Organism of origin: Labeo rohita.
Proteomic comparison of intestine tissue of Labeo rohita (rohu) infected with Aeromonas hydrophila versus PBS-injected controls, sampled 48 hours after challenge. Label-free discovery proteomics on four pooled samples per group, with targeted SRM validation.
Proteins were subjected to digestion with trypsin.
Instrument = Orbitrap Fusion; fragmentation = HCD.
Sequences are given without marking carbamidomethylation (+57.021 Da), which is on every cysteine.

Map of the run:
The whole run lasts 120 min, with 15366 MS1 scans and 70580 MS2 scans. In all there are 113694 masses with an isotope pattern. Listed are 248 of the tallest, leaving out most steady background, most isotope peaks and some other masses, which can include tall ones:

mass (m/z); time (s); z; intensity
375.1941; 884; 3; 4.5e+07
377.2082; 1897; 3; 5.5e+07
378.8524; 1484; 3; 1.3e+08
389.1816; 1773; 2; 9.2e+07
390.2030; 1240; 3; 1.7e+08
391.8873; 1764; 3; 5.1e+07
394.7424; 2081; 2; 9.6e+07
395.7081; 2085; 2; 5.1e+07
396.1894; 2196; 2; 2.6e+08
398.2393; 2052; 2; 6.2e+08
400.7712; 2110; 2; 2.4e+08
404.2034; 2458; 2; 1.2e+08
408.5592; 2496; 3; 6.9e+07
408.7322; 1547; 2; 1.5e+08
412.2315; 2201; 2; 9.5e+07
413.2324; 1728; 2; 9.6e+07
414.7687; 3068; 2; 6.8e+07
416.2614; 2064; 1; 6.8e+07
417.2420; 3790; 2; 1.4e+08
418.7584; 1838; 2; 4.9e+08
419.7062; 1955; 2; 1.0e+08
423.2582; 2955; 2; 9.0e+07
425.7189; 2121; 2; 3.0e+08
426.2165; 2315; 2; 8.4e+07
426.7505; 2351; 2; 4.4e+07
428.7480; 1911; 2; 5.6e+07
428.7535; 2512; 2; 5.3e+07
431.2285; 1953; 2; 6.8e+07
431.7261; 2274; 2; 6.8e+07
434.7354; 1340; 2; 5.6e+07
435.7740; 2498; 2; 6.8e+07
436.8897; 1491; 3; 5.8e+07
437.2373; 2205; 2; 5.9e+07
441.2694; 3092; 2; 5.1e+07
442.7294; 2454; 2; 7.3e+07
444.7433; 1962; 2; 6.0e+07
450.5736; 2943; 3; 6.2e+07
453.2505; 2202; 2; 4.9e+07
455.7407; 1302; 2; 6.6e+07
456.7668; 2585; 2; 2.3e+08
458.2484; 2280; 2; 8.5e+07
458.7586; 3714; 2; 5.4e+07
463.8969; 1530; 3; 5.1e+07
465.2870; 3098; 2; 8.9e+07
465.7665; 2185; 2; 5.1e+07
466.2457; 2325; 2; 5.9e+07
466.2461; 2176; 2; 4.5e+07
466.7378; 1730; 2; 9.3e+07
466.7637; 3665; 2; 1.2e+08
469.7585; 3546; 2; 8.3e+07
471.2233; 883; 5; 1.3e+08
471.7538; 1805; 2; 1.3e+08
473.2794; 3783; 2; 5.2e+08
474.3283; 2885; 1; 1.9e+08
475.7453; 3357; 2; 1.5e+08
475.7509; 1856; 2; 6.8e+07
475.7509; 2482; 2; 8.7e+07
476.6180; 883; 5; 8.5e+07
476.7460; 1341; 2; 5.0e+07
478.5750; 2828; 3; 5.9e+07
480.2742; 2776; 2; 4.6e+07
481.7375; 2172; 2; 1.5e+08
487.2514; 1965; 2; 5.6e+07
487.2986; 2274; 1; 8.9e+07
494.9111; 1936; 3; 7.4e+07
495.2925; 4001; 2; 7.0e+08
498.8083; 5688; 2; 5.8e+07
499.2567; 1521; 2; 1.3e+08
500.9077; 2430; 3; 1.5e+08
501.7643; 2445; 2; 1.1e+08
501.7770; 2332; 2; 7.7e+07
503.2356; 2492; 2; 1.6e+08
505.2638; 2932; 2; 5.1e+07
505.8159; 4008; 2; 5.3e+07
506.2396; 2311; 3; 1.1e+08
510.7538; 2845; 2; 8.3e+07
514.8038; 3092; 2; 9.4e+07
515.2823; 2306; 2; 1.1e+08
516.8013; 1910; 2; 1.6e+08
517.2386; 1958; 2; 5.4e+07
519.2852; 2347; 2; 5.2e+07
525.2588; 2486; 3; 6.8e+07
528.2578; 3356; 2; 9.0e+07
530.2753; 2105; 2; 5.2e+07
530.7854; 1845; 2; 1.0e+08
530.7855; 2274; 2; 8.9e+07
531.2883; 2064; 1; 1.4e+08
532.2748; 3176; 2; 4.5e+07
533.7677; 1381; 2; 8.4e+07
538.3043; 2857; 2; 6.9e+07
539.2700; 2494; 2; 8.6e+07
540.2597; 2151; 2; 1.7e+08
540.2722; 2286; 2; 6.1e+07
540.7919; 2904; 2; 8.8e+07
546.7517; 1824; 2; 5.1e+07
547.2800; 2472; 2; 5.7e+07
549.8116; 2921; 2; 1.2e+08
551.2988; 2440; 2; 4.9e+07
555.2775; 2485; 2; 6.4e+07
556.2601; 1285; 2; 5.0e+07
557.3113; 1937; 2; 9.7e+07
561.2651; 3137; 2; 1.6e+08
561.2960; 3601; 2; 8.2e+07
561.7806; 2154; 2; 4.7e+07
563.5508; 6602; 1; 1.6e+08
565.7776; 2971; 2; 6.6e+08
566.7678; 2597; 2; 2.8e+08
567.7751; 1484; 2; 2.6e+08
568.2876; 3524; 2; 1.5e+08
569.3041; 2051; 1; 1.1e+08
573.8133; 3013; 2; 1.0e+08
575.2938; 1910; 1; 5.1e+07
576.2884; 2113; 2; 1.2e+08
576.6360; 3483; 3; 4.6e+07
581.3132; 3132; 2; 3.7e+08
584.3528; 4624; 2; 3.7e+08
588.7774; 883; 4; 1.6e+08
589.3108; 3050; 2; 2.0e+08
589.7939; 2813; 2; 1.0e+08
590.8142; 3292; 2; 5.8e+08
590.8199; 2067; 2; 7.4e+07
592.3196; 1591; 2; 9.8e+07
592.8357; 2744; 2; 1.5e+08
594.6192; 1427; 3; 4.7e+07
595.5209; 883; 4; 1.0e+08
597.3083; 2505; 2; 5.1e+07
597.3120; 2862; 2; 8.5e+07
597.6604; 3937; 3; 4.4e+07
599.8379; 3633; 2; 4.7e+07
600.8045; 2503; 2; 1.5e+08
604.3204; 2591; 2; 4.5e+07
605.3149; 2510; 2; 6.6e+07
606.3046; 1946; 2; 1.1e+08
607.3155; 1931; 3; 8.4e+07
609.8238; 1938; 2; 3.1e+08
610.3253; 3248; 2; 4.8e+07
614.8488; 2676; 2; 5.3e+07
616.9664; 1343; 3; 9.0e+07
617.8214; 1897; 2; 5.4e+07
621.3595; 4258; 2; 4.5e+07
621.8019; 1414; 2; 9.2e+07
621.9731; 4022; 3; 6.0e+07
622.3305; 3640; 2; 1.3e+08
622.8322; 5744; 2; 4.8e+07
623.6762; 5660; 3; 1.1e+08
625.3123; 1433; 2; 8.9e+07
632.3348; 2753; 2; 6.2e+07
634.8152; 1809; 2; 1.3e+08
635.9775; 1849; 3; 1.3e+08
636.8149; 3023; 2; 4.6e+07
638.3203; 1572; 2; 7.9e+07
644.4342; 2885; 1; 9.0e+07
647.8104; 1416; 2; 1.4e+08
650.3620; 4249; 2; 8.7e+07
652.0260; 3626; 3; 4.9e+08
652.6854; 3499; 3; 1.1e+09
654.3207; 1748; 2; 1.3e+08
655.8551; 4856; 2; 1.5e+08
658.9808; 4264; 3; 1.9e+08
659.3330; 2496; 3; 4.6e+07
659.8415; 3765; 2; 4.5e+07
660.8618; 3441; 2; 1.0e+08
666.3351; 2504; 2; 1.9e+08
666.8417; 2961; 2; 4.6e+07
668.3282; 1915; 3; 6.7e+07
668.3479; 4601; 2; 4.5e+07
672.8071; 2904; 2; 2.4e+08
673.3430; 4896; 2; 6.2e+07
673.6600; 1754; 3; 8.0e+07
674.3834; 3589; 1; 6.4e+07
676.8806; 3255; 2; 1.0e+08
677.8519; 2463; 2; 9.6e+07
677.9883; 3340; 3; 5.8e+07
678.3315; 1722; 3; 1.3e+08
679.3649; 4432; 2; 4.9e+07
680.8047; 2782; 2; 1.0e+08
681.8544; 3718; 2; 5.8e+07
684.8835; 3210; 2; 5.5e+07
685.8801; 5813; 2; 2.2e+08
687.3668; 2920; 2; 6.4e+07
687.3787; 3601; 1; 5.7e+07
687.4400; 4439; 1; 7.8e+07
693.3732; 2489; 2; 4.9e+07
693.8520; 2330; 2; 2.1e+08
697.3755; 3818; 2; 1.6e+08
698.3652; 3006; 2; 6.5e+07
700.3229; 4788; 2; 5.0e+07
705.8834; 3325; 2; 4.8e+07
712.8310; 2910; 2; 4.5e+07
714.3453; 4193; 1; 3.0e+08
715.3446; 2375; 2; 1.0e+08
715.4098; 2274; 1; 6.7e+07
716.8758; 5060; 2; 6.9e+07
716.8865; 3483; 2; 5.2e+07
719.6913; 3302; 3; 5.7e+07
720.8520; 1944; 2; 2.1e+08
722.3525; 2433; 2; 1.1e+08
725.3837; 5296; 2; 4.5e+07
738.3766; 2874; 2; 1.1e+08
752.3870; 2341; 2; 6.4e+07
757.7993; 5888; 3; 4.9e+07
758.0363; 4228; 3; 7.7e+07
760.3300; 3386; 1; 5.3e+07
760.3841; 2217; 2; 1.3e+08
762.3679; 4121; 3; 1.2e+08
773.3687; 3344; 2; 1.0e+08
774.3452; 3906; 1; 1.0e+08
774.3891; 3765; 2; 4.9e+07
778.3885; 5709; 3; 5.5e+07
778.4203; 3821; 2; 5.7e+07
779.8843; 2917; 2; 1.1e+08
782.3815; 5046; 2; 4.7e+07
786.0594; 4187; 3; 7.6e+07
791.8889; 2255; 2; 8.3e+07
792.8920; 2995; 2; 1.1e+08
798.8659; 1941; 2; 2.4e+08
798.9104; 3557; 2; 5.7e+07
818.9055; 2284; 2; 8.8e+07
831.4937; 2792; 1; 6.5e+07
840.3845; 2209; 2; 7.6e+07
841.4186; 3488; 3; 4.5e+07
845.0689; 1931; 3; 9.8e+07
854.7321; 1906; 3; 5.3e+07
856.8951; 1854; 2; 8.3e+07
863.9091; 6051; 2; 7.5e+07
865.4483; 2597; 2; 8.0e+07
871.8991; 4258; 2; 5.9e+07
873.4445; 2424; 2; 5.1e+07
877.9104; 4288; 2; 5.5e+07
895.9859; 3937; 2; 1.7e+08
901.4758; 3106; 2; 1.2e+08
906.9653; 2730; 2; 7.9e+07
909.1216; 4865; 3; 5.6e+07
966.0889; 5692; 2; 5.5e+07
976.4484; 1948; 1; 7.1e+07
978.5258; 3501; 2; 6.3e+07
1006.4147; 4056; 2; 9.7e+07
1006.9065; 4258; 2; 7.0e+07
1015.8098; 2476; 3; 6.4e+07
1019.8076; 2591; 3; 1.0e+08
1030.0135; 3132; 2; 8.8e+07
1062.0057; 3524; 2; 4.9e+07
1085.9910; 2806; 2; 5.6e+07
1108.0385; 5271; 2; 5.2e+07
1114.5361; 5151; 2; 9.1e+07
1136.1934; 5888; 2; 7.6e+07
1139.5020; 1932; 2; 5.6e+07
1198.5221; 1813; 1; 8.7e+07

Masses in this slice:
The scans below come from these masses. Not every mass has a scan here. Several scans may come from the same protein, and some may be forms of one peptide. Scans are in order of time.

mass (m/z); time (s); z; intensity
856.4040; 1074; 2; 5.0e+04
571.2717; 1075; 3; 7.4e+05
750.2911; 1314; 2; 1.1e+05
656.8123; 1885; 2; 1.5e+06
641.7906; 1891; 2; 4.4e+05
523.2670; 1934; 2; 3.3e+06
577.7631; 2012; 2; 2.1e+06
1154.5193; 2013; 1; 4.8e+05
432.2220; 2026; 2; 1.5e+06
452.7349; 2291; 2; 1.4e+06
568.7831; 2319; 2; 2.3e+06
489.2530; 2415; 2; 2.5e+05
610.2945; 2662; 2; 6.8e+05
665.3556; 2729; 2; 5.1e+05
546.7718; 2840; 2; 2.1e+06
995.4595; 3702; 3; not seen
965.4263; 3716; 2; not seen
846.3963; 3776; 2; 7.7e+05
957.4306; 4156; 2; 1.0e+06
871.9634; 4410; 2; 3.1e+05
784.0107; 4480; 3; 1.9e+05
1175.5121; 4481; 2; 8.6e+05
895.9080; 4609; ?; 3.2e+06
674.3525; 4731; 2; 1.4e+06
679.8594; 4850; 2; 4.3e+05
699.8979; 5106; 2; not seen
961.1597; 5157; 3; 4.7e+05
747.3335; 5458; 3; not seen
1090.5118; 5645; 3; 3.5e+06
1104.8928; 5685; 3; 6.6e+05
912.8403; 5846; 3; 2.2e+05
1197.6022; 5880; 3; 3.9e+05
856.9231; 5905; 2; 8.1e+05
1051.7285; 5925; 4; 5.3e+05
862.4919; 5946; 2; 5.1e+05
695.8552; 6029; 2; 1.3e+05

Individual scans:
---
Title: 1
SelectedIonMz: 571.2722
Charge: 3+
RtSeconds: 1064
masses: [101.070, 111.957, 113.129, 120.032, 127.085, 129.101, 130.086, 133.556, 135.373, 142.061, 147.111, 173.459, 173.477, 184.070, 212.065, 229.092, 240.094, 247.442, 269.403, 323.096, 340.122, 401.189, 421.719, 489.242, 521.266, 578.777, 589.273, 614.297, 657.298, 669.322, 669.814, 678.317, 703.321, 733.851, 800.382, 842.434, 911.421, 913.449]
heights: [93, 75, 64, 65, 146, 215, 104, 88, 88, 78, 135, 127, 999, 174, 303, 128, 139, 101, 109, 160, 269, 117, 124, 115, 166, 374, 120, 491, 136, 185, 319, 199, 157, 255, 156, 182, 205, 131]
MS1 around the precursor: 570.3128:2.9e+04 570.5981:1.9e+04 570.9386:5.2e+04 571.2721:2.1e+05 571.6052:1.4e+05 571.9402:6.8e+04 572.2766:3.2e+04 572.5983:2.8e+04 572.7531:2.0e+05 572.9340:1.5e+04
Identified fragments:
  147.11 y1
  589.27 y5
  842.43 y7
  421.72 y7^2
  521.27 y9^2
  578.78 y10^2
  614.30 y11^2
  678.32 y12^2
  229.09 b2
  129.10 y1-H2O
  130.09 y1-NH3
  669.32 y12-H2O^2
  669.81 y12-NH3^2
  733.85 y13-NH3^2
  212.07 b2-NH3
  340.12 b3-NH3
  101.07 immonium Q
Match: NNQQADQAPRPESEK (very high)
Source protein: CKLF-like MARVEL transmembrane domain-containing protein 6 (H4Q32_017315, A0ABQ8LXK4)

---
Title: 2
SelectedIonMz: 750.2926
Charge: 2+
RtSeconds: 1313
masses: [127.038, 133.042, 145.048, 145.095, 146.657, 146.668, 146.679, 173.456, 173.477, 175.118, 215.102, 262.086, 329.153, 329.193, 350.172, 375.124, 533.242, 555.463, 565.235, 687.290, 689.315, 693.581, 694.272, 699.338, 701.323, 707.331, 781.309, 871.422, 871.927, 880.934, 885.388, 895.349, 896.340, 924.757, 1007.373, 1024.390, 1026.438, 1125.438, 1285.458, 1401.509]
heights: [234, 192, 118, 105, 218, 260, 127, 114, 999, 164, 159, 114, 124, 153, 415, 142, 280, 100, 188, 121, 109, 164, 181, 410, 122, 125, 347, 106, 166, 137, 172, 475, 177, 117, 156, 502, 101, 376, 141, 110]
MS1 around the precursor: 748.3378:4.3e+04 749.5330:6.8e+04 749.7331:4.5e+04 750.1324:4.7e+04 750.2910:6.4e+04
Identified fragments:
  175.12 y1
  565.24 y4
  694.27 y5
  781.31 y6
  895.35 y7
  1024.39 y8
  1125.44 y9
  1285.46 y10
  215.10 b2
  1007.37 y8-NH3
  133.04 immonium C(cam)
Match: VDCTENSETCER (very high)
Source protein: Protein disulfide-isomerase (ROHU_016826, A0A498NIU6)

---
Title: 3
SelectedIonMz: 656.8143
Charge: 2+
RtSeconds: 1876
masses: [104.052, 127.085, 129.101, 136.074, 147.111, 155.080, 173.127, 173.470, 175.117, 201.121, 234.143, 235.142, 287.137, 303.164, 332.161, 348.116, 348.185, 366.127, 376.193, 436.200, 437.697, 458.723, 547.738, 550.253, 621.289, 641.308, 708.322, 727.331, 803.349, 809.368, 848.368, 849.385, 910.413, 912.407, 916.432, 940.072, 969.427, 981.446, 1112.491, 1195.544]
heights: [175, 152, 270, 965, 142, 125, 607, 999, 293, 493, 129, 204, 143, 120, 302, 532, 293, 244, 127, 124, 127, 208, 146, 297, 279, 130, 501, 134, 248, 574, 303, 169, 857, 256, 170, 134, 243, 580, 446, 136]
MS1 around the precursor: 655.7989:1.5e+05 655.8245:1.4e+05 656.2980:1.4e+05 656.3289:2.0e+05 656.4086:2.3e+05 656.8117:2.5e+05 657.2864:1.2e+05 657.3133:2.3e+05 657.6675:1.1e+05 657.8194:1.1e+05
Identified fragments:
  175.12 y1
  376.19 y3
  550.25 y5
  621.29 y6
  708.32 y7
  809.37 y8
  910.41 y9
  981.45 y10
  1112.49 y11
  201.12 b2
  332.16 b3
  547.74 y11-H2O^2
  173.13 a2
  104.05 immonium M
Match: SLMATTSASSSNR (very high)
Source protein: Coronin (ROHU_034927, A0A498L9M7)

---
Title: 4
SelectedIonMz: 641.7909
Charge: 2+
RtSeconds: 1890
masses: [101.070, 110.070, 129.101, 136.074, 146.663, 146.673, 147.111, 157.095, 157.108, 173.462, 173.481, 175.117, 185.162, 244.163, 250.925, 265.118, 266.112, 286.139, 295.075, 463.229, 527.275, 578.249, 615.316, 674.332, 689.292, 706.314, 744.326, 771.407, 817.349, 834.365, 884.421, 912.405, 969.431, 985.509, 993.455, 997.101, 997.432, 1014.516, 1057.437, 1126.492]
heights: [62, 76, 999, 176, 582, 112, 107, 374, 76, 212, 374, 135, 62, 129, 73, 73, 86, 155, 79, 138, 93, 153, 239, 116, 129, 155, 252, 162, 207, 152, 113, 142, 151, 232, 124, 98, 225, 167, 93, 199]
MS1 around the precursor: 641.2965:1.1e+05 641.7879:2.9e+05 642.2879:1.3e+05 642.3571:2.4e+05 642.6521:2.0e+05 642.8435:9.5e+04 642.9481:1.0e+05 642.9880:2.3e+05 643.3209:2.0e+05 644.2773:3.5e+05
Identified fragments:
  147.11 y1
  463.23 y4
  578.25 y5
  706.31 y6
  834.37 y7
  997.43 y8
  157.10 b2
  286.14 b3
  689.29 y6-NH3
  817.35 y7-NH3
  129.10 a2
  101.07 immonium Q
  136.07 immonium Y
Match: GVEYQQDGQMK (very high)
Source protein: Choline dehydrogenase, mitochondrial (H4Q32_006720, A0ABQ8MF51)

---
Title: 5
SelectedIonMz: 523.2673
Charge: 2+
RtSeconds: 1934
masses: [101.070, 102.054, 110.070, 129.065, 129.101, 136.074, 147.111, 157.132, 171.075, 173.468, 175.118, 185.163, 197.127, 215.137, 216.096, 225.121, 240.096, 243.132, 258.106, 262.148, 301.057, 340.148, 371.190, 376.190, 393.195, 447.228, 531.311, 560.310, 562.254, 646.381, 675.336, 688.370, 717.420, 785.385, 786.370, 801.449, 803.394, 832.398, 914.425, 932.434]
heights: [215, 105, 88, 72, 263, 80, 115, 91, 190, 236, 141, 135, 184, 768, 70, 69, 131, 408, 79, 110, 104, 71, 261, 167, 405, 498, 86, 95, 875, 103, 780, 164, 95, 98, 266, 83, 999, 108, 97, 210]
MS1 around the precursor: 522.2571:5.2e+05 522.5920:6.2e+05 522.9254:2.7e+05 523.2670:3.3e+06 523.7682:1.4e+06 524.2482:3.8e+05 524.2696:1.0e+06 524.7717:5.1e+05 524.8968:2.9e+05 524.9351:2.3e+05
Identified fragments:
  175.12 y1
  262.15 y2
  376.19 y3
  447.23 y4
  562.25 y5
  675.34 y6
  803.39 y7
  932.43 y8
  243.13 b2
  371.19 b3
  785.39 y7-H2O
  786.37 y7-NH3
  393.20 y7-H2O^2
  914.43 y8-H2O
  225.12 b2-H2O
  215.14 a2
  240.10 int(EQ-H2O)
  258.11 int(EQ)
  101.07 immonium Q
  102.05 immonium E
Match: LEQLDANSR (very high)
Source protein: Clathrin light chain (H4Q32_005477, A0ABQ8N0V8)

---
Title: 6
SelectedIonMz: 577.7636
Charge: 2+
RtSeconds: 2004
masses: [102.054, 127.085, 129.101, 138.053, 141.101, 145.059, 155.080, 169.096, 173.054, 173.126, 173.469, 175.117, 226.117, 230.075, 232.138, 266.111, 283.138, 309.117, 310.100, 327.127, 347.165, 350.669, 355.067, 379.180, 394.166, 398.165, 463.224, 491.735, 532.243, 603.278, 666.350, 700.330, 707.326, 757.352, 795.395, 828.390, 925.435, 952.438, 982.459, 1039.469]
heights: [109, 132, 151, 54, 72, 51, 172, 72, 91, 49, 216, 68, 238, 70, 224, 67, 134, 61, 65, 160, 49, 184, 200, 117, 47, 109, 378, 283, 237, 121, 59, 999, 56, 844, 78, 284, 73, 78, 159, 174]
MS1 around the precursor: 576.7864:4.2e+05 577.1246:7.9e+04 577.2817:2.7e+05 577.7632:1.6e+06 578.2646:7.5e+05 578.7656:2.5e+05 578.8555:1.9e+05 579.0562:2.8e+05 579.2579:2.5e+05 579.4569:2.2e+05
Identified fragments:
  175.12 y1
  232.14 y2
  603.28 y5
  700.33 y6
  350.67 y6^2
  757.35 y7
  379.18 y7^2
  398.17 b4
  155.08 a2
  283.14 a3
  145.06 int(SG)
  226.12 int(PQ)
Match: [Gln->pyro-Glu]-QAQSGPQDQGR (very high)
Source protein: Bucky ball (H4Q32_004128, A0ABQ8MZH7)

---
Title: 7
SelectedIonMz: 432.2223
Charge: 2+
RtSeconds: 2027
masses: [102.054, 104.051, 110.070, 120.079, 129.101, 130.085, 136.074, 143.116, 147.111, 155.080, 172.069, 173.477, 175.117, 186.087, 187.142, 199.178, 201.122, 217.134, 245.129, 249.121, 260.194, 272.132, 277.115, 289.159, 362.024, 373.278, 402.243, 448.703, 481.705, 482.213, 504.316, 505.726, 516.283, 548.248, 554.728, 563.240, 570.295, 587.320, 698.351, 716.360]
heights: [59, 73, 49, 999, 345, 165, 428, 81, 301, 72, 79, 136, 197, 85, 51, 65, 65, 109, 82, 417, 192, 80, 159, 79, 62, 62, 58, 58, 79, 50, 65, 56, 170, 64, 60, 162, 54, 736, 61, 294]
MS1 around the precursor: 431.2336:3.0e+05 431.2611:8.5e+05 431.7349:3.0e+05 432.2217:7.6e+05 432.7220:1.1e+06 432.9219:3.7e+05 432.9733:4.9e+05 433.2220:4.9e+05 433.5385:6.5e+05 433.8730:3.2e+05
Identified fragments:
  175.12 y1
  289.16 y2
  402.24 y3
  516.28 y4
  587.32 y5
  716.36 y6
  277.12 b2
  272.13 y2-NH3
  570.30 y5-NH3
  698.35 y6-H2O
  249.12 a2
  102.05 immonium E
  120.08 immonium F
Match: FEANINR (very high)
Source protein: Guanine nucleotide-binding protein subunit gamma (H4Q32_003710, A0ABQ8MWQ1)

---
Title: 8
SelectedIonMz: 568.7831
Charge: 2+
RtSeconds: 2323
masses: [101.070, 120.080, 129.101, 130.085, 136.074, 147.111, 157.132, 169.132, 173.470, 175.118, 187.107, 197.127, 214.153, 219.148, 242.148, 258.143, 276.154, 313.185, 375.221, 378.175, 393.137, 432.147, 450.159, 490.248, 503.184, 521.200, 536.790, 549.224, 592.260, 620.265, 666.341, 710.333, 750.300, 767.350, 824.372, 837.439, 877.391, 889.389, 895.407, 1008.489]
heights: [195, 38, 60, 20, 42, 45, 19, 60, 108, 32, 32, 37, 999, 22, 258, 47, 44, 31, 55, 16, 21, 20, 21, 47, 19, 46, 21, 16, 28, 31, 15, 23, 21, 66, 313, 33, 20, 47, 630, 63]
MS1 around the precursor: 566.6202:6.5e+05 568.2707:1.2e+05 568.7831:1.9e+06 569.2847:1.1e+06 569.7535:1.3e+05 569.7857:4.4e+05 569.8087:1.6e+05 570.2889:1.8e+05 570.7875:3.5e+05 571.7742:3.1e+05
Identified fragments:
  147.11 y1
  824.37 y6
  895.41 y7
  1008.49 y8
  242.15 b2
  313.19 b3
  129.10 y1-H2O
  130.09 y1-NH3
  877.39 y7-H2O
  101.07 a1
  214.15 a2
  120.08 immonium F
Match: QLASCPFWK (high)
Source protein: Tudor domain-containing protein 7A (H4Q32_005482, A0ABQ8N0U5)

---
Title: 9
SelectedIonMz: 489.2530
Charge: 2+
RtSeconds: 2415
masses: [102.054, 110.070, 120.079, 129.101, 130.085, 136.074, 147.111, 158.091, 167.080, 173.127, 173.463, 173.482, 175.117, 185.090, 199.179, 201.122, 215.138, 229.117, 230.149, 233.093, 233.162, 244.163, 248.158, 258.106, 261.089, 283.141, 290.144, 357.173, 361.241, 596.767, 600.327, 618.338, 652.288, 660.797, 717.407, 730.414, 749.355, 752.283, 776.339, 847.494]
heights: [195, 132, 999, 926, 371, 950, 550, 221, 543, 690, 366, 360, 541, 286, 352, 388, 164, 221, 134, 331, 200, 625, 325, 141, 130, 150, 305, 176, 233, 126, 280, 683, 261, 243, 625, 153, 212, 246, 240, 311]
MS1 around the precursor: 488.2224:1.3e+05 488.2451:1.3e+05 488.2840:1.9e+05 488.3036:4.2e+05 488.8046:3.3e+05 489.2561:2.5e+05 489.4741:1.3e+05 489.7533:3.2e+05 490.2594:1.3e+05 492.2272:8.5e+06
Identified fragments:
  147.11 y1
  248.16 y2
  361.24 y3
  618.34 y5
  717.41 y6
  261.09 b2
  129.10 y1-H2O
  130.09 y1-NH3
  230.15 y2-H2O
  600.33 y5-H2O
  102.05 a1
  233.09 a2
  357.17 int(VEQ)
Match: EMVEQLTK (very high)
Source protein: Coronin (ROHU_034927, A0A498L9M7)

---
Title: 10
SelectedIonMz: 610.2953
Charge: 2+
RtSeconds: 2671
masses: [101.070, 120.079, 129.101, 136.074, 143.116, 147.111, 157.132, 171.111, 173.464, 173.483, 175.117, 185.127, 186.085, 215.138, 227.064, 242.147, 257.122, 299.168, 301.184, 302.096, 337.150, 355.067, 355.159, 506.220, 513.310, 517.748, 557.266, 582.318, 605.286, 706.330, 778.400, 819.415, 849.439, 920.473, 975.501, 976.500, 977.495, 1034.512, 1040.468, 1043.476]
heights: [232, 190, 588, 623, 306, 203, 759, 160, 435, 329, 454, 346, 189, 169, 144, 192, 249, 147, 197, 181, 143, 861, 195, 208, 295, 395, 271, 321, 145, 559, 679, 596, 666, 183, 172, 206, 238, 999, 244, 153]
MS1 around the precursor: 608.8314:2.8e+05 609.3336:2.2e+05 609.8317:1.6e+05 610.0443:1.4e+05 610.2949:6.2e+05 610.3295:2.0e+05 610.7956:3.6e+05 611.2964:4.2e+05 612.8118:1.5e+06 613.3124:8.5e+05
Identified fragments:
  175.12 y1
  506.22 y4
  605.29 y5
  706.33 y6
  819.42 y7
  975.50 y9
  302.10 b3
  227.06 b2-H2O
  976.50 y9 13C
Match: EDGVITVSEDR (very high)
Source protein: WD repeat and FYVE domain-containing 1 (ROHU_006206, A0A498MRK7)
Likely also present: ALGGAAGGYTVGPK/2 at m/z 609.83, with y1 147.11, b2 185.13, b3 242.15, b4 299.17, y3 301.18, y8 778.40, y9 849.44, y10 920.47, y11 977.50, y12 1034.51

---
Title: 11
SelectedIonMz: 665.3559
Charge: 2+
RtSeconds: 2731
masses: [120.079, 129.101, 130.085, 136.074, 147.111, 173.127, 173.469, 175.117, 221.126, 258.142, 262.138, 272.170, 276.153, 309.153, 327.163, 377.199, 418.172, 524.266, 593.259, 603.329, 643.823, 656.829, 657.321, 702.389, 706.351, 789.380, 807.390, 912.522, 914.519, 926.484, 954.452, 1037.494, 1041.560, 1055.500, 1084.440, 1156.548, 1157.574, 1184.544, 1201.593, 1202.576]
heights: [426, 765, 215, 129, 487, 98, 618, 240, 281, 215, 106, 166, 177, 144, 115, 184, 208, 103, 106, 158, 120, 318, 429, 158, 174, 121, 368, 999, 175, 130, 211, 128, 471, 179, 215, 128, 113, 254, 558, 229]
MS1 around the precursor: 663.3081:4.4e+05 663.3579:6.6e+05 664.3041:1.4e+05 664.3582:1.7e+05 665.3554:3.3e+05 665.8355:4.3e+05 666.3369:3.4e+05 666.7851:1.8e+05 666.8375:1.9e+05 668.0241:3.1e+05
Identified fragments:
  175.12 y1
  272.17 y2
  702.39 y6
  912.52 y8
  1041.56 y9
  1201.59 y10
  418.17 b3
  656.83 prec-NH3^2
Match: KCEPIVMTVPR (very high)
Source protein: Coronin (ROHU_034927, A0A498L9M7)
Likely also present: RSEYGLTFTEK/2 at m/z 665.84, with y1 147.11, y2 276.15, y3 377.20, y4 524.27, b5 593.26, b7 807.39, b8 954.45, b9 1055.50, b10 1184.54

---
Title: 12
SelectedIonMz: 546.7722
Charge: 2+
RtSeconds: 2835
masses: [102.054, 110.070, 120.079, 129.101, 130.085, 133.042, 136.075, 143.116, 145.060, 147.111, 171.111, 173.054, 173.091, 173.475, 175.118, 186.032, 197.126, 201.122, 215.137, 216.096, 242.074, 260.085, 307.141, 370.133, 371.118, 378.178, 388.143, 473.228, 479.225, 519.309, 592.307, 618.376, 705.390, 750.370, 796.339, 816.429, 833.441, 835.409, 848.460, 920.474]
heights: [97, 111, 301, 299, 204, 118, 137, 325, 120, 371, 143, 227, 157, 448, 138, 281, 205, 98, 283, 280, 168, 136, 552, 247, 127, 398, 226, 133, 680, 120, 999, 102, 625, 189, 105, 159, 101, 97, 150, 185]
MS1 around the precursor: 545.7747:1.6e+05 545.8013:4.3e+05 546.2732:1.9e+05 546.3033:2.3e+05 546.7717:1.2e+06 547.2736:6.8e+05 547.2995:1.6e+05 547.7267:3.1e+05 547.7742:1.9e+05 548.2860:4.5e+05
Identified fragments:
  147.11 y1
  307.14 y2
  378.18 y3
  479.23 y4
  592.31 y5
  705.39 y6
  833.44 y7
  920.47 y8
  173.05 b2
  260.09 b3
  388.14 b4
  129.10 y1-H2O
  130.09 y1-NH3
  816.43 y7-NH3
  242.07 b3-H2O
  370.13 b4-H2O
  371.12 b4-NH3
  145.06 a2
  173.09 int(TA)
  197.13 int(LT-H2O)
  215.14 int(LT)
  216.10 int(SQ)
  133.04 immonium C(cam)
Match: N[Deamidated]GSQILTACK (very high)
Source protein: Coronin (ROHU_034927, A0A498L9M7)

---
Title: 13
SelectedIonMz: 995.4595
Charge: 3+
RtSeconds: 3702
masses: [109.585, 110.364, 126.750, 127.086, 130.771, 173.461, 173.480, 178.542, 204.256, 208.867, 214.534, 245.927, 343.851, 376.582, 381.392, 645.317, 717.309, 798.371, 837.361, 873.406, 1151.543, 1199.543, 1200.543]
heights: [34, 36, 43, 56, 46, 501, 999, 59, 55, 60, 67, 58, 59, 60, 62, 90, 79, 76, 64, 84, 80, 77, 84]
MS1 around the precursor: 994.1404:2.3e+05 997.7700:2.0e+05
Identified fragments: -
Match: no peptide assigned

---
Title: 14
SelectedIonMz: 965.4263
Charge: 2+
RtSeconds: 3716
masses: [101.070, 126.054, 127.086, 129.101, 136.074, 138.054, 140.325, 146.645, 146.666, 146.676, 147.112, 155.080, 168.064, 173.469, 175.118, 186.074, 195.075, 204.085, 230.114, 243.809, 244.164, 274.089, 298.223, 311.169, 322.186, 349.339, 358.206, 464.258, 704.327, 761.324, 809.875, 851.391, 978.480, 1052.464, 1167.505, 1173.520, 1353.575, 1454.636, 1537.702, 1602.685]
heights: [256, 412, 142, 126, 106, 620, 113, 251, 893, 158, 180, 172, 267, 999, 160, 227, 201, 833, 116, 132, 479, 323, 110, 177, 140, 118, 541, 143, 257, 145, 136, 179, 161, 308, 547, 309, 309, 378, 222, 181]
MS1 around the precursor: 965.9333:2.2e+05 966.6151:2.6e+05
Identified fragments:
  147.11 y1
  244.16 y2
  358.21 y3
  704.33 y6
  851.39 y7
  1052.46 y9
  1167.51 y10
  1353.58 y11
  1454.64 y12
  129.10 y1-H2O
  311.17 b3-H2O
  101.07 immonium Q
Match: ISQM[Oxidation]TWDSNFCSVNPK (very high)
Source protein: Coronin (ROHU_034927, A0A498L9M7)

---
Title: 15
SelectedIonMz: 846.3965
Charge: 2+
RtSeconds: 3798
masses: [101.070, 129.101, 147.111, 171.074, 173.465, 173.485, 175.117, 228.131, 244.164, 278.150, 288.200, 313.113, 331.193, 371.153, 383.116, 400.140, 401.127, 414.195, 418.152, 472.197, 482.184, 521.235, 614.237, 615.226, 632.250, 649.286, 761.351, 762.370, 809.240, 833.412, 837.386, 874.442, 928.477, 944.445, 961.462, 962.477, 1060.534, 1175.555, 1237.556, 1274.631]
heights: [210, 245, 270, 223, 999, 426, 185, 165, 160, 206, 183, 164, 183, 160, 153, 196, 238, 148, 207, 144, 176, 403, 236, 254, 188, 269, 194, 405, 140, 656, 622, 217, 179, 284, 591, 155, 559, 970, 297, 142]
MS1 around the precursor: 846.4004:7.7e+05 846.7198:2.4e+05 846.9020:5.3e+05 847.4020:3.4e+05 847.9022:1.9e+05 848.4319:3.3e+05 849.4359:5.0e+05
Identified fragments:
  147.11 y1
  278.15 y2
  521.24 y4
  649.29 y5
  762.37 y6
  833.41 y7
  961.46 y8
  1060.53 y9
  1175.56 y10
  1274.63 y11
  418.15 b4
  632.25 b6
  129.10 y1-H2O
  944.45 y8-NH3
  313.11 b3-H2O
  400.14 b4-H2O
  401.13 b4-NH3
  614.24 b6-H2O
  615.23 b6-NH3
  101.07 a1
  837.39 prec-H2O^2
  228.13 int(VQ)
  414.20 int(DVQA)
Match: QSDSVDVQALQNEMK (very high)
Source protein: Coronin (ROHU_034927, A0A498L9M7)

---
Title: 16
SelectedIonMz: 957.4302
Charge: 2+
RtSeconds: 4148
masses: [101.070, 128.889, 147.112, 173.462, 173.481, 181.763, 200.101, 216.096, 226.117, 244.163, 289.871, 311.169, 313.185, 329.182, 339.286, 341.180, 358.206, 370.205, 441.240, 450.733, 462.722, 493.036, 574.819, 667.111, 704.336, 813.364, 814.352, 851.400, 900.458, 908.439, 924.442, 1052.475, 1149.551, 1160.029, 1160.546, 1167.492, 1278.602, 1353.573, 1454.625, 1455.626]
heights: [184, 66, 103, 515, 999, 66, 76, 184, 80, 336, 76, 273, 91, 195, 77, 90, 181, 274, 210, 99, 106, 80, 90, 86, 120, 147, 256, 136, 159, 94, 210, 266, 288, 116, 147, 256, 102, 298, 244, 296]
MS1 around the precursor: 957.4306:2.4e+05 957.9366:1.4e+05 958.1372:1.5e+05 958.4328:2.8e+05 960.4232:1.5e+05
Relative to scan 14, this peptide measures about 15.99 Da lighter. Recurring here: scan 14's y2, y3, y6, y7, y9, y10, y11 and y12.
Identified fragments:
  147.11 y1
  244.16 y2
  358.21 y3
  704.34 y6
  851.40 y7
  1052.48 y9
  1167.49 y10
  1353.57 y11
  1454.63 y12
  329.18 b3
  341.18 y3-NH3
  311.17 b3-H2O
  101.07 immonium Q
  1455.63 y12 13C
Match: ISQMTWDSNFCSVNPK (very high)
Source protein: Coronin (ROHU_034927, A0A498L9M7)

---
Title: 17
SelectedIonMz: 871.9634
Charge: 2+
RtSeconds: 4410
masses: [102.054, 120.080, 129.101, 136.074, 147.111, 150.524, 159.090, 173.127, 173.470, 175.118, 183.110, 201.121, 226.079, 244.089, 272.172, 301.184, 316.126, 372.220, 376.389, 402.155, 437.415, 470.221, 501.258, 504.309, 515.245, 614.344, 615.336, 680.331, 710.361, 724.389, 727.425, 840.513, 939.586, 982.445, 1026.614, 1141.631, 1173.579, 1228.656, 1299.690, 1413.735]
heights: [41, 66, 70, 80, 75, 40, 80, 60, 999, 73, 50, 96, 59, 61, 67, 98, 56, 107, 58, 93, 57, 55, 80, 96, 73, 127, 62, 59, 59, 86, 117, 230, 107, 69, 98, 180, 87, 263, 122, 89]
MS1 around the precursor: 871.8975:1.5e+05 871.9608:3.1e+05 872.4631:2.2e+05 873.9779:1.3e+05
Identified fragments:
  147.11 y1
  301.18 y3
  372.22 y4
  501.26 y5
  614.34 y6
  727.43 y7
  840.51 y8
  939.59 y9
  1026.61 y10
  1141.63 y11
  1228.66 y12
  1299.69 y13
  1413.74 y14
  201.12 b2
  515.25 b5
  129.10 y1-H2O
  183.11 b2-H2O
  173.13 a2
  226.08 int(EN-H2O)
  244.09 int(EN)
  402.16 int(SENA)
  102.05 immonium E
Match: LSENASDSVLLLEAGPK (very high)
Source protein: Choline dehydrogenase, mitochondrial (H4Q32_006720, A0ABQ8MF51)

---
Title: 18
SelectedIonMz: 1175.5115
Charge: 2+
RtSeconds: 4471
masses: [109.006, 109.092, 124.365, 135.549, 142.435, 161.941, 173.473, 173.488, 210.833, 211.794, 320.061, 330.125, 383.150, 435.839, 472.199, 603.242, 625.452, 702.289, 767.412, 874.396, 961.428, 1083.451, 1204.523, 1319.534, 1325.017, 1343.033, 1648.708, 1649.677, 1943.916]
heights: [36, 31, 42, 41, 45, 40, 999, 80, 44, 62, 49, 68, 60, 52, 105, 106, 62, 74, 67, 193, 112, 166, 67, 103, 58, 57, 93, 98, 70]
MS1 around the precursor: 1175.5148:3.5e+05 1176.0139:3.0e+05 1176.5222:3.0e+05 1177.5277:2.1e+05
Identified fragments:
  874.40 y7
  961.43 y8
  1204.52 y10
  1319.53 y11
  1648.71 y14
  472.20 b5
  603.24 b6
  383.15 b4-H2O
  330.13 int(AEE)
Match: AAEEAMVSELDENSPGTEWER (high)
Source protein: Clathrin light chain (H4Q32_005477, A0ABQ8N0V8)

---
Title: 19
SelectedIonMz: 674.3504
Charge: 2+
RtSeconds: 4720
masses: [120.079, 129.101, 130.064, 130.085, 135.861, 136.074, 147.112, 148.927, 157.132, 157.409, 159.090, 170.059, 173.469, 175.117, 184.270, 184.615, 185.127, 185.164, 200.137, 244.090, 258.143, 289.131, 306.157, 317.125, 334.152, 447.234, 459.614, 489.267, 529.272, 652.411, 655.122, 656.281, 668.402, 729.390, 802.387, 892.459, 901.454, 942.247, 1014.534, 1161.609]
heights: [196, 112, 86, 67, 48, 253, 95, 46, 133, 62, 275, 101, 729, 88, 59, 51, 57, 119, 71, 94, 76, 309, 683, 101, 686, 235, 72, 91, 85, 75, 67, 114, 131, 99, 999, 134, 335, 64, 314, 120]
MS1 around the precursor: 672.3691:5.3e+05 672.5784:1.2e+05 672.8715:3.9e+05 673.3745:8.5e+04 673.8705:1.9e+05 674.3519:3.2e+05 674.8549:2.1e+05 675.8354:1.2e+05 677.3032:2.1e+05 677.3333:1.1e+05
Identified fragments:
  147.11 y1
  489.27 y4
  802.39 y7
  901.45 y8
  1014.53 y9
  1161.61 y10
  334.15 b2
  447.23 b3
  129.10 y1-H2O
  130.09 y1-NH3
  306.16 a2
  244.09 int(EN)
  656.28 int(PSENLD)
  120.08 immonium F
  159.09 immonium W
Match: WFIVPSENLDK (very high)
Source protein: CKLF-like MARVEL transmembrane domain-containing protein 6 (H4Q32_017315, A0ABQ8LXK4)

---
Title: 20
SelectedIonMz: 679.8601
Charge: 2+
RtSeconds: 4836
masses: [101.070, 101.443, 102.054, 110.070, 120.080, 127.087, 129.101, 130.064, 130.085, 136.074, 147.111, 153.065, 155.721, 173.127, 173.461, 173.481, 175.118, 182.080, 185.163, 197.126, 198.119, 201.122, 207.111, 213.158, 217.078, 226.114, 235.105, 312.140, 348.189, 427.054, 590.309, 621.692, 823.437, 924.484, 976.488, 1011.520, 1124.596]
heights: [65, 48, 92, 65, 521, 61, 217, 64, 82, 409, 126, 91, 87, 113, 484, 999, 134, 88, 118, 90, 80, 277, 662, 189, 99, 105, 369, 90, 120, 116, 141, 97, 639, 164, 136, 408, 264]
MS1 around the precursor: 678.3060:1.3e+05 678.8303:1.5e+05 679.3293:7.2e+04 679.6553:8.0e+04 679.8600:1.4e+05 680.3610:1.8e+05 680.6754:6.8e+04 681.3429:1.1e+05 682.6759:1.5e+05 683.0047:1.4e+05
Identified fragments:
  175.12 y1
  823.44 y6
  924.48 y7
  1011.52 y8
  1124.60 y9
  235.11 b2
  348.19 b3
  207.11 a2
  173.13 int(LS-CO)
  201.12 int(LS)
  101.07 immonium Q
  120.08 immonium F
  136.07 immonium Y
Match: SFLSTPQFLYR (very high)
Source protein: Derlin (ROHU_030802, A0A498LTV6)

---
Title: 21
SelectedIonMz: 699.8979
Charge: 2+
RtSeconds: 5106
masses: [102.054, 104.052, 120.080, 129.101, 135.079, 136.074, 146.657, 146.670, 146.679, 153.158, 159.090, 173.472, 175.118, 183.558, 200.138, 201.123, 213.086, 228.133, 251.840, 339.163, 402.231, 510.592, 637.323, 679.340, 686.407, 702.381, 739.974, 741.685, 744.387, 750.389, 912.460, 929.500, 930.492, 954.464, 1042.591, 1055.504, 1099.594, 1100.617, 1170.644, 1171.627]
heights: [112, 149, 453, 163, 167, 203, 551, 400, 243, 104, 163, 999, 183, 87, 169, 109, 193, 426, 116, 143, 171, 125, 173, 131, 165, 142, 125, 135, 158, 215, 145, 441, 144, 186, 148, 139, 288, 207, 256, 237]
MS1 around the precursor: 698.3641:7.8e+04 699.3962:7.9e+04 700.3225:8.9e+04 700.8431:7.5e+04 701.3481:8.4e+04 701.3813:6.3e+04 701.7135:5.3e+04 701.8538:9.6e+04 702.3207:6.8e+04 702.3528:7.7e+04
Identified fragments: -
Match: no peptide assigned

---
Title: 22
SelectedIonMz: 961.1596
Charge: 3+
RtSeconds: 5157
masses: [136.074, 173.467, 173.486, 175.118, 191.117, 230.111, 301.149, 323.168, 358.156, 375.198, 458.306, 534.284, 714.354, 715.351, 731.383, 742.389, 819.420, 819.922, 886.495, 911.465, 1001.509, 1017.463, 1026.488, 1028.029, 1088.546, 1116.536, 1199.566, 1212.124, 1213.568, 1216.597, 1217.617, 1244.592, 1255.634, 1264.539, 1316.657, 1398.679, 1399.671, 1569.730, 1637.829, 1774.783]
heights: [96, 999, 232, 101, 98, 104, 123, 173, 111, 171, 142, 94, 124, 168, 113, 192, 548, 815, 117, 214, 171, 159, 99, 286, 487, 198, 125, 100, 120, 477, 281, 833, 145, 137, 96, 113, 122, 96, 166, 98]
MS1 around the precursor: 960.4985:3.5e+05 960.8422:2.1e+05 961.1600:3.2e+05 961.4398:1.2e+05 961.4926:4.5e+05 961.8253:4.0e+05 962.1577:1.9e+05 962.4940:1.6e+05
Identified fragments:
  175.12 y1
  458.31 y4
  886.50 y8
  1001.51 y9
  1088.55 y10
  1216.60 y11
  742.39 y14^2
  1637.83 y16
  819.42 y16^2
  1017.46 b9
  1116.54 b10
  1244.59 b11
  1398.68 b13
  1199.57 y11-NH3
  1217.62 y23-NH3^2
  191.12 a2
  323.17 int(PGPA)
  358.16 int(EID)
  819.92 y16^2 13C
Match: AFDPFRGPEVQPGPAVQSDAEIDALVR (high)
Source protein: Choline dehydrogenase, mitochondrial (H4Q32_006720, A0ABQ8MF51)

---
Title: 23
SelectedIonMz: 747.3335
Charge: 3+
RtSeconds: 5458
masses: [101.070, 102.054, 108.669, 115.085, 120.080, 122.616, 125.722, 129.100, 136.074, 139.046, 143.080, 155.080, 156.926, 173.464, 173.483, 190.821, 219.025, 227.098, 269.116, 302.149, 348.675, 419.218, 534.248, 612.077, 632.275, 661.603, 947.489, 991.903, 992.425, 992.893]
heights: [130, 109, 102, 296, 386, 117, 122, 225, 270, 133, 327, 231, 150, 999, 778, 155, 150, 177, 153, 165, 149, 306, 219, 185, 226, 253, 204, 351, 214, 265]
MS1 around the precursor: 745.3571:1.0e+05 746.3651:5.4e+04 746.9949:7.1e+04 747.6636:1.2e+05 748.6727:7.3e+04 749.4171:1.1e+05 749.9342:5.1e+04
Identified fragments: -
Match: no reliable match

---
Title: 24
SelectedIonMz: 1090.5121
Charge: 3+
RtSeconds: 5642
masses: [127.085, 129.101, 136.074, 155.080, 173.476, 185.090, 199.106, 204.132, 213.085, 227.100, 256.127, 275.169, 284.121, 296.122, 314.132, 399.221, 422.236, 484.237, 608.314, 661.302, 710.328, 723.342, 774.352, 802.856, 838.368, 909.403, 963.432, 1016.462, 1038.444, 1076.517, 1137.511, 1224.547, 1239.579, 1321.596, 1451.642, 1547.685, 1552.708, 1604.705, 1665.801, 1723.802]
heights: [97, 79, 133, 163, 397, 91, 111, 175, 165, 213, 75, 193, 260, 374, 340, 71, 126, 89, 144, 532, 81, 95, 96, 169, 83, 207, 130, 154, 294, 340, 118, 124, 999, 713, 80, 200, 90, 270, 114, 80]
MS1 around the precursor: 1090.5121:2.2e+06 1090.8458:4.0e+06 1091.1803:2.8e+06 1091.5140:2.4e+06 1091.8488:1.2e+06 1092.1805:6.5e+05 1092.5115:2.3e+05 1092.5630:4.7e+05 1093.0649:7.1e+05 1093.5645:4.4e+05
Identified fragments:
  204.13 y2
  275.17 y3
  422.24 y4
  608.31 y5
  723.34 y6
  838.37 y7
  909.40 y8
  1038.44 y9
  1137.51 y10
  1224.55 y11
  1321.60 y12
  661.30 y12^2
  1547.69 y14
  774.35 y14^2
  1604.71 y15
  802.86 y15^2
  963.43 b8
  1076.52 b9
  1239.58 b10
  1451.64 b12
  1552.71 b13
  1665.80 b14
  129.10 y1-H2O
  199.11 b2-NH3
  314.13 b3-NH3
  127.09 int(GP-CO)
  155.08 int(GP)
  185.09 int(PS)
  213.09 int(PD)
  227.10 int(PE)
  284.12 int(GPE)
  484.24 int(PDTIG)
  136.07 immonium Y
Match: KSDLFQEDLYPDTIGPEPSVEADDWFAGK (very high)
Source protein: Coronin (ROHU_034927, A0A498L9M7)

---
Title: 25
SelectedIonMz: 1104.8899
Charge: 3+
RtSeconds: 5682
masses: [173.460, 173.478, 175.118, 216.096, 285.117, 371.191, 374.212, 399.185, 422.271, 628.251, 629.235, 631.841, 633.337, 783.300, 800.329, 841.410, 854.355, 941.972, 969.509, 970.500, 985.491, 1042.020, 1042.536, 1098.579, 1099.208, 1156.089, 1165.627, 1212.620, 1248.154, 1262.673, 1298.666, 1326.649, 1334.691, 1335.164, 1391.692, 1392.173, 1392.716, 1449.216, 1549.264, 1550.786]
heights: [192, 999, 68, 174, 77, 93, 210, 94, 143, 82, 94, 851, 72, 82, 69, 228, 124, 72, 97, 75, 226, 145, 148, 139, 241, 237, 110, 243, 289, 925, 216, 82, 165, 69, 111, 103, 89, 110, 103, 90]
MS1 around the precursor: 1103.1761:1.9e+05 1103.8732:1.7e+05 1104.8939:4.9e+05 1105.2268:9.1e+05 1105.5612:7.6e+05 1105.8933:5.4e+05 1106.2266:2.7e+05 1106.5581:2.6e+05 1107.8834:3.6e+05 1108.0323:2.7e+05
Identified fragments:
  175.12 y1
  374.21 y3
  841.41 y8
  969.51 y9
  1165.63 y11
  1262.67 y12
  631.84 y12^2
  941.97 y18^2
  985.49 y19^2
  1042.02 y20^2
  1098.58 y21^2
  1156.09 y22^2
  1212.62 y23^2
  1248.15 y24^2
  1298.67 y25^2
  1391.69 y27^2
  1449.22 y28^2
  1549.26 y30^2
  216.10 b2
  285.12 b3-H2O
  399.19 b4-NH3
  628.25 b6-H2O
  629.24 b6-NH3
  800.33 b8-H2O
  1326.65 b13-NH3
  1099.21 prec-NH3^3
  422.27 int(PPVK)
Match: QSSIDDATALDLLSSEFSAVPPVKPSAPDAQR (very high)
Source protein: Calpastatin (ROHU_029363, A0A498LJR2)

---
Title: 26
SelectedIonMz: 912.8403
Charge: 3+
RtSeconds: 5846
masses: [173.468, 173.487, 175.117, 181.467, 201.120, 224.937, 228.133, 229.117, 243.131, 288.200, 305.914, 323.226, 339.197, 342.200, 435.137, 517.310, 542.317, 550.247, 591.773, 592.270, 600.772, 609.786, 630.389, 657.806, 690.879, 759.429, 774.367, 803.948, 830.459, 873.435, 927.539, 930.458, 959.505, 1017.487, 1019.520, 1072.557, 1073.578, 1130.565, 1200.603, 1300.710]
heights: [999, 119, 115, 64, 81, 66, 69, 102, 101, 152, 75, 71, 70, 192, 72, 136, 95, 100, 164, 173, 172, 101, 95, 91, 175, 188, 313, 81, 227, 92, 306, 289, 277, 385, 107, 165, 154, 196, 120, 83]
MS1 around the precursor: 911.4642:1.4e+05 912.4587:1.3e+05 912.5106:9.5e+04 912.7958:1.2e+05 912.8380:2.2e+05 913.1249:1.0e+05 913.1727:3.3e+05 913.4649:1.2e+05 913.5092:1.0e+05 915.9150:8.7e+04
Identified fragments:
  175.12 y1
  288.20 y2
  774.37 y7
  873.44 y8
  930.46 y9
  1017.49 y10
  1130.57 y11
  229.12 b2
  342.20 b3
  542.32 b5
  201.12 a2
  339.20 int(PQL)
Match: EVILSGGAINSPQLLLLSGVGNADELR as its M+1 isotope (high)
Source protein: Choline dehydrogenase, mitochondrial (H4Q32_006720, A0ABQ8MF51)

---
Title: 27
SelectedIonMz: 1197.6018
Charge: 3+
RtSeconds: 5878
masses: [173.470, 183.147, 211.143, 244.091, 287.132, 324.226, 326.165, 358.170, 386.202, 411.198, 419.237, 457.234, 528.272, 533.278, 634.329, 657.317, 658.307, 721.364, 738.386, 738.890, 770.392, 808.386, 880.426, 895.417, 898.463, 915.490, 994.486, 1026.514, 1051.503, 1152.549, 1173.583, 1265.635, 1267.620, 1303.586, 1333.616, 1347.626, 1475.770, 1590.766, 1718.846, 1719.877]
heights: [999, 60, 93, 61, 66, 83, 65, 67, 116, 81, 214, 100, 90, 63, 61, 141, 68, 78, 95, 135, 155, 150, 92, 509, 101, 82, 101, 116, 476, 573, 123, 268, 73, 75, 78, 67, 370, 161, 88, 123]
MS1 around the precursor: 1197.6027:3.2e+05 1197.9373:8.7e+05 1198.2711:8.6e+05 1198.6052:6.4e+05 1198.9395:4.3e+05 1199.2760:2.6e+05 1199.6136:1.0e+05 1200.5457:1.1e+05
Identified fragments:
  419.24 y3
  533.28 y4
  634.33 y5
  721.36 y6
  808.39 y7
  895.42 y8
  994.49 y9
  1051.50 y10
  1152.55 y11
  1265.64 y12
  1475.77 y14
  738.39 y14^2
  1590.77 y15
  1718.85 y16
  386.20 b4
  457.23 b5
  528.27 b6
  657.32 b7
  770.39 b8
  898.46 b9
  1026.51 b10
  1173.58 b11
  1333.62 b12
  880.43 b9-H2O
  183.15 int(PL-CO)
  211.14 int(PL)
  244.09 int(QD)
  287.13 int(SQA)
  324.23 int(PLL)
  326.17 int(DPL)
  358.17 int(SQAA)
  738.89 y14^2 13C
Match: VSQAAAELQQFCIQNALQDPLLTGVSSSTNPFR (very high)
Source protein: Guanine nucleotide-binding protein subunit gamma (H4Q32_003710, A0ABQ8MWQ1)

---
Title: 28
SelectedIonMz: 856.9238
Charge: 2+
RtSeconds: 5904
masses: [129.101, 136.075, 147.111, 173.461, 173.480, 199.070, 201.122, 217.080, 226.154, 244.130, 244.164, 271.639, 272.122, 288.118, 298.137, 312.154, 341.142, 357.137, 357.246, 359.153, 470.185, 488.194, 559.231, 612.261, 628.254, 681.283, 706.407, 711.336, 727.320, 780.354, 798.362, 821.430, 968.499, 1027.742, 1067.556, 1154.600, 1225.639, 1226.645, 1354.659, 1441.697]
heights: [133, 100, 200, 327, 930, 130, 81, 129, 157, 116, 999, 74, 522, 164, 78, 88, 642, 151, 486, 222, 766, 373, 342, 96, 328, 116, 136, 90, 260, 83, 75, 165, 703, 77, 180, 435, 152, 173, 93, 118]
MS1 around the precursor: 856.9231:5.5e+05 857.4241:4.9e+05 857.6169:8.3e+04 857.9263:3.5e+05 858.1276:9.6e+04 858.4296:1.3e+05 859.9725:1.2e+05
Identified fragments:
  147.11 y1
  244.16 y2
  357.25 y3
  706.41 y6
  821.43 y7
  968.50 y8
  1154.60 y10
  1225.64 y11
  1441.70 y13
  272.12 b2
  359.15 b3
  488.19 b4
  559.23 b5
  129.10 y1-H2O
  226.15 y2-H2O
  341.14 b3-H2O
  470.19 b4-H2O
  628.25 b6-H2O
  727.32 b7-H2O
  244.13 a2
  199.07 int(SE-H2O)
  201.12 int(IS)
  217.08 int(SE)
  288.12 int(SEA)
  136.08 immonium Y
  1226.65 y11 13C
Match: [Carbamyl]-DISEASVFDSYVLPK (high)
Source protein: Protein Wnt (ROHU_029884, A0A498M238)

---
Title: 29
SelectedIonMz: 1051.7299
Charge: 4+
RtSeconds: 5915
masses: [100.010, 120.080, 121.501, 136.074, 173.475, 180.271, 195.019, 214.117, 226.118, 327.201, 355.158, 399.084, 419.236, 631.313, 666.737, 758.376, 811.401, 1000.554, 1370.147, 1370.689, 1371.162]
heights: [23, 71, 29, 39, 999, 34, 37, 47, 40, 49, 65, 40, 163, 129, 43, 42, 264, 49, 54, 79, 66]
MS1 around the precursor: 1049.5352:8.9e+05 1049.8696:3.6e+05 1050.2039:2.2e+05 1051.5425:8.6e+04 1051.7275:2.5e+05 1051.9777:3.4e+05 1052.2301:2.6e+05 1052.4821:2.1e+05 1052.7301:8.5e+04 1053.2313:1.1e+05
Identified fragments: -
Match: unassigned

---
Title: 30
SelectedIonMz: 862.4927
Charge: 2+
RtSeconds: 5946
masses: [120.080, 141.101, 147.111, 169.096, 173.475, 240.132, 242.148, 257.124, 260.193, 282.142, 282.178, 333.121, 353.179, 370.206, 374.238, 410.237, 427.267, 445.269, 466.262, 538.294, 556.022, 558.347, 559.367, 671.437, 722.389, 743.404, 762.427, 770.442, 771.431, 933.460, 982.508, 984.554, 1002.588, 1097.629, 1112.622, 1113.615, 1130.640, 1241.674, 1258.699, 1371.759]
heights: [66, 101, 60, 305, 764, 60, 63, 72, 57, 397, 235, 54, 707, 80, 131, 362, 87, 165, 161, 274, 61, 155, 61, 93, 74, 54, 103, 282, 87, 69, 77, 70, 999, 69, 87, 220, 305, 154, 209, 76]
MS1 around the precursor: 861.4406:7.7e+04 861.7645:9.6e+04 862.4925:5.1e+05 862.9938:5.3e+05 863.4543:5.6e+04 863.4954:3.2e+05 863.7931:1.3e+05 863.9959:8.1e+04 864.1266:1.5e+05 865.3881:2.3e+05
Identified fragments:
  147.11 y1
  260.19 y2
  374.24 y3
  445.27 y4
  558.35 y5
  671.44 y6
  1002.59 y9
  1130.64 y10
  1258.70 y11
  770.44 y14^2
  282.14 b3
  353.18 b4
  466.26 b5
  1112.62 y10-H2O
  1113.62 y10-NH3
  1241.67 y11-NH3
  141.10 int(AP-CO)
  169.10 int(AP)
  240.13 int(APA)
  242.15 int(LQ)
  257.12 int(QQ)
  282.18 int(PAL)
  370.21 int(LQQ)
  410.24 int(PALQ)
  538.29 int(PALQQ)
  120.08 immonium F
Match: [Acetyl]-AAPALQQPSFLLANLK (very high)
Source protein: Sphingomyelin phosphodiesterase 4 (H4Q32_019527, A0ABQ8LMH5)

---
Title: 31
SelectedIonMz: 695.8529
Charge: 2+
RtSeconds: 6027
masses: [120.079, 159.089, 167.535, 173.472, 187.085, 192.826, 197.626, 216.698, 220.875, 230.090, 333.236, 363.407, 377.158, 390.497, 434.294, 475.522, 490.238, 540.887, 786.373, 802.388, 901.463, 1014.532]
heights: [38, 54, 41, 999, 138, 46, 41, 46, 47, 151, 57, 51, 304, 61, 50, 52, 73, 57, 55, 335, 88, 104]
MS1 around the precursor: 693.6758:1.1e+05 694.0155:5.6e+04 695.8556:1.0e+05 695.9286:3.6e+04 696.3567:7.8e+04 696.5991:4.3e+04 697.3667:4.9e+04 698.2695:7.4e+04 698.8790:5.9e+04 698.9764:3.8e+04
Identified fragments:
  802.39 y7
  901.46 y8
  1014.53 y9
  230.09 b1
  377.16 b2
  490.24 b3
  120.08 immonium F
  159.09 immonium W
Match: [Carbamyl]-WFIVPSENLDK (low)
Source protein: CKLF-like MARVEL transmembrane domain-containing protein 6 (H4Q32_017315, A0ABQ8LXK4), if the peptide is right

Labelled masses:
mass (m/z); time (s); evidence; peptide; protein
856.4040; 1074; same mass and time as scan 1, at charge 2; NNQQADQAPRPESEK; CKLF-like MARVEL transmembrane domain-containing protein 6 (A0ABQ8LXK4)
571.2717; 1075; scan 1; NNQQADQAPRPESEK; CKLF-like MARVEL transmembrane domain-containing protein 6 (A0ABQ8LXK4)
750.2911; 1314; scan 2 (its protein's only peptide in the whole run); VDCTENSETCER; Protein disulfide-isomerase (A0A498NIU6) (rests on one peptide)
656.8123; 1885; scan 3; SLMATTSASSSNR; Coronin (A0A498L9M7)
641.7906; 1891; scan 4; GVEYQQDGQMK; Choline dehydrogenase, mitochondrial (A0ABQ8MF51)
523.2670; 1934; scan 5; LEQLDANSR; Clathrin light chain (A0ABQ8N0V8)
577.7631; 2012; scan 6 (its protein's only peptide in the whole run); [Gln->pyro-Glu]-QAQSGPQDQGR; Bucky ball (A0ABQ8MZH7) (rests on one peptide)
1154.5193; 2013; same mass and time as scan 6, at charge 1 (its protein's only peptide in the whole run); [Gln->pyro-Glu]-QAQSGPQDQGR; Bucky ball (A0ABQ8MZH7) (rests on one peptide)
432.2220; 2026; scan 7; FEANINR; Guanine nucleotide-binding protein subunit gamma (A0ABQ8MWQ1)
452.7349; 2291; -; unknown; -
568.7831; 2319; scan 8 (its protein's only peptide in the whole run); QLASCPFWK; Tudor domain-containing protein 7A (A0ABQ8N0U5) (rests on one peptide)
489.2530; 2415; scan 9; EMVEQLTK; Coronin (A0A498L9M7)
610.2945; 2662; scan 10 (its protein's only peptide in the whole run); EDGVITVSEDR; WD repeat and FYVE domain-containing 1 (A0A498MRK7) (rests on one peptide)
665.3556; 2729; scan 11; KCEPIVMTVPR; Coronin (A0A498L9M7)
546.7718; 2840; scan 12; N[Deamidated]GSQILTACK; Coronin (A0A498L9M7)
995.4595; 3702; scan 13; unknown; -
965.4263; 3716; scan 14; ISQM[Oxidation]TWDSNFCSVNPK; Coronin (A0A498L9M7)
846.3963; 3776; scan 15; QSDSVDVQALQNEMK; Coronin (A0A498L9M7)
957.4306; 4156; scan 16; ISQMTWDSNFCSVNPK; Coronin (A0A498L9M7)
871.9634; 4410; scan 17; LSENASDSVLLLEAGPK; Choline dehydrogenase, mitochondrial (A0ABQ8MF51)
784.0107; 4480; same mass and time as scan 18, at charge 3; AAEEAMVSELDENSPGTEWER; Clathrin light chain (A0ABQ8N0V8)
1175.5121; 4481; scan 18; AAEEAMVSELDENSPGTEWER; Clathrin light chain (A0ABQ8N0V8)
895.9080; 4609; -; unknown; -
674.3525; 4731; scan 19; WFIVPSENLDK; CKLF-like MARVEL transmembrane domain-containing protein 6 (A0ABQ8LXK4)
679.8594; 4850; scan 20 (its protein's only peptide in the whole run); SFLSTPQFLYR; Derlin (A0A498LTV6) (rests on one peptide)
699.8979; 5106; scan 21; unknown; -
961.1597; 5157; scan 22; AFDPFRGPEVQPGPAVQSDAEIDALVR; Choline dehydrogenase, mitochondrial (A0ABQ8MF51)
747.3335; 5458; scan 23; unknown; -
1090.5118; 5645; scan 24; KSDLFQEDLYPDTIGPEPSVEADDWFAGK; Coronin (A0A498L9M7)
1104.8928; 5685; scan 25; QSSIDDATALDLLSSEFSAVPPVKPSAPDAQR; Calpastatin (A0A498LJR2)
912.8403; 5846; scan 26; EVILSGGAINSPQLLLLSGVGNADELR as its M+1 isotope; Choline dehydrogenase, mitochondrial (A0ABQ8MF51)
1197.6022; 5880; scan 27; VSQAAAELQQFCIQNALQDPLLTGVSSSTNPFR; Guanine nucleotide-binding protein subunit gamma (A0ABQ8MWQ1)
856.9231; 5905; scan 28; [Carbamyl]-DISEASVFDSYVLPK; Protein Wnt (A0A498M238)
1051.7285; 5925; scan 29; unknown; -
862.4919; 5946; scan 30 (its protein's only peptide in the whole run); [Acetyl]-AAPALQQPSFLLANLK; Sphingomyelin phosphodiesterase 4 (A0ABQ8LMH5) (rests on one peptide)
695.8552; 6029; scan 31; [Carbamyl]-WFIVPSENLDK (only a guess); CKLF-like MARVEL transmembrane domain-containing protein 6 (A0ABQ8LXK4), if the peptide is right

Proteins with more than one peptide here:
- Scans 1 and 19: 2 peptides of CKLF-like MARVEL transmembrane domain-containing protein 6 (H4Q32_017315, A0ABQ8LXK4). These scans cover residues 21-31 and 133-147 of its 156 residues. Scan 31 may belong here too.
- Scans 3, 9, 11, 12, 14, 15, 16 and 24: 7 peptides of Coronin (ROHU_034927, A0A498L9M7). These scans cover residues 305-320, 461-470, 615-654, 681-708 and 712-719 of its 727 residues.
- Scans 4, 17, 22 and 26: 4 peptides of Choline dehydrogenase, mitochondrial (H4Q32_006720, A0ABQ8MF51). These scans cover residues 142-158, 357-367, 476-502 and 662-688 of its 779 residues.
- Scans 5 and 18: 2 peptides of Clathrin light chain (H4Q32_005477, A0ABQ8N0V8). These scans cover residues 92-100 and 152-172 of its 207 residues.
- Scans 7 and 27: 2 peptides of Guanine nucleotide-binding protein subunit gamma (H4Q32_003710, A0ABQ8MWQ1). These scans cover residues 19-25 and 28-60 of its 86 residues.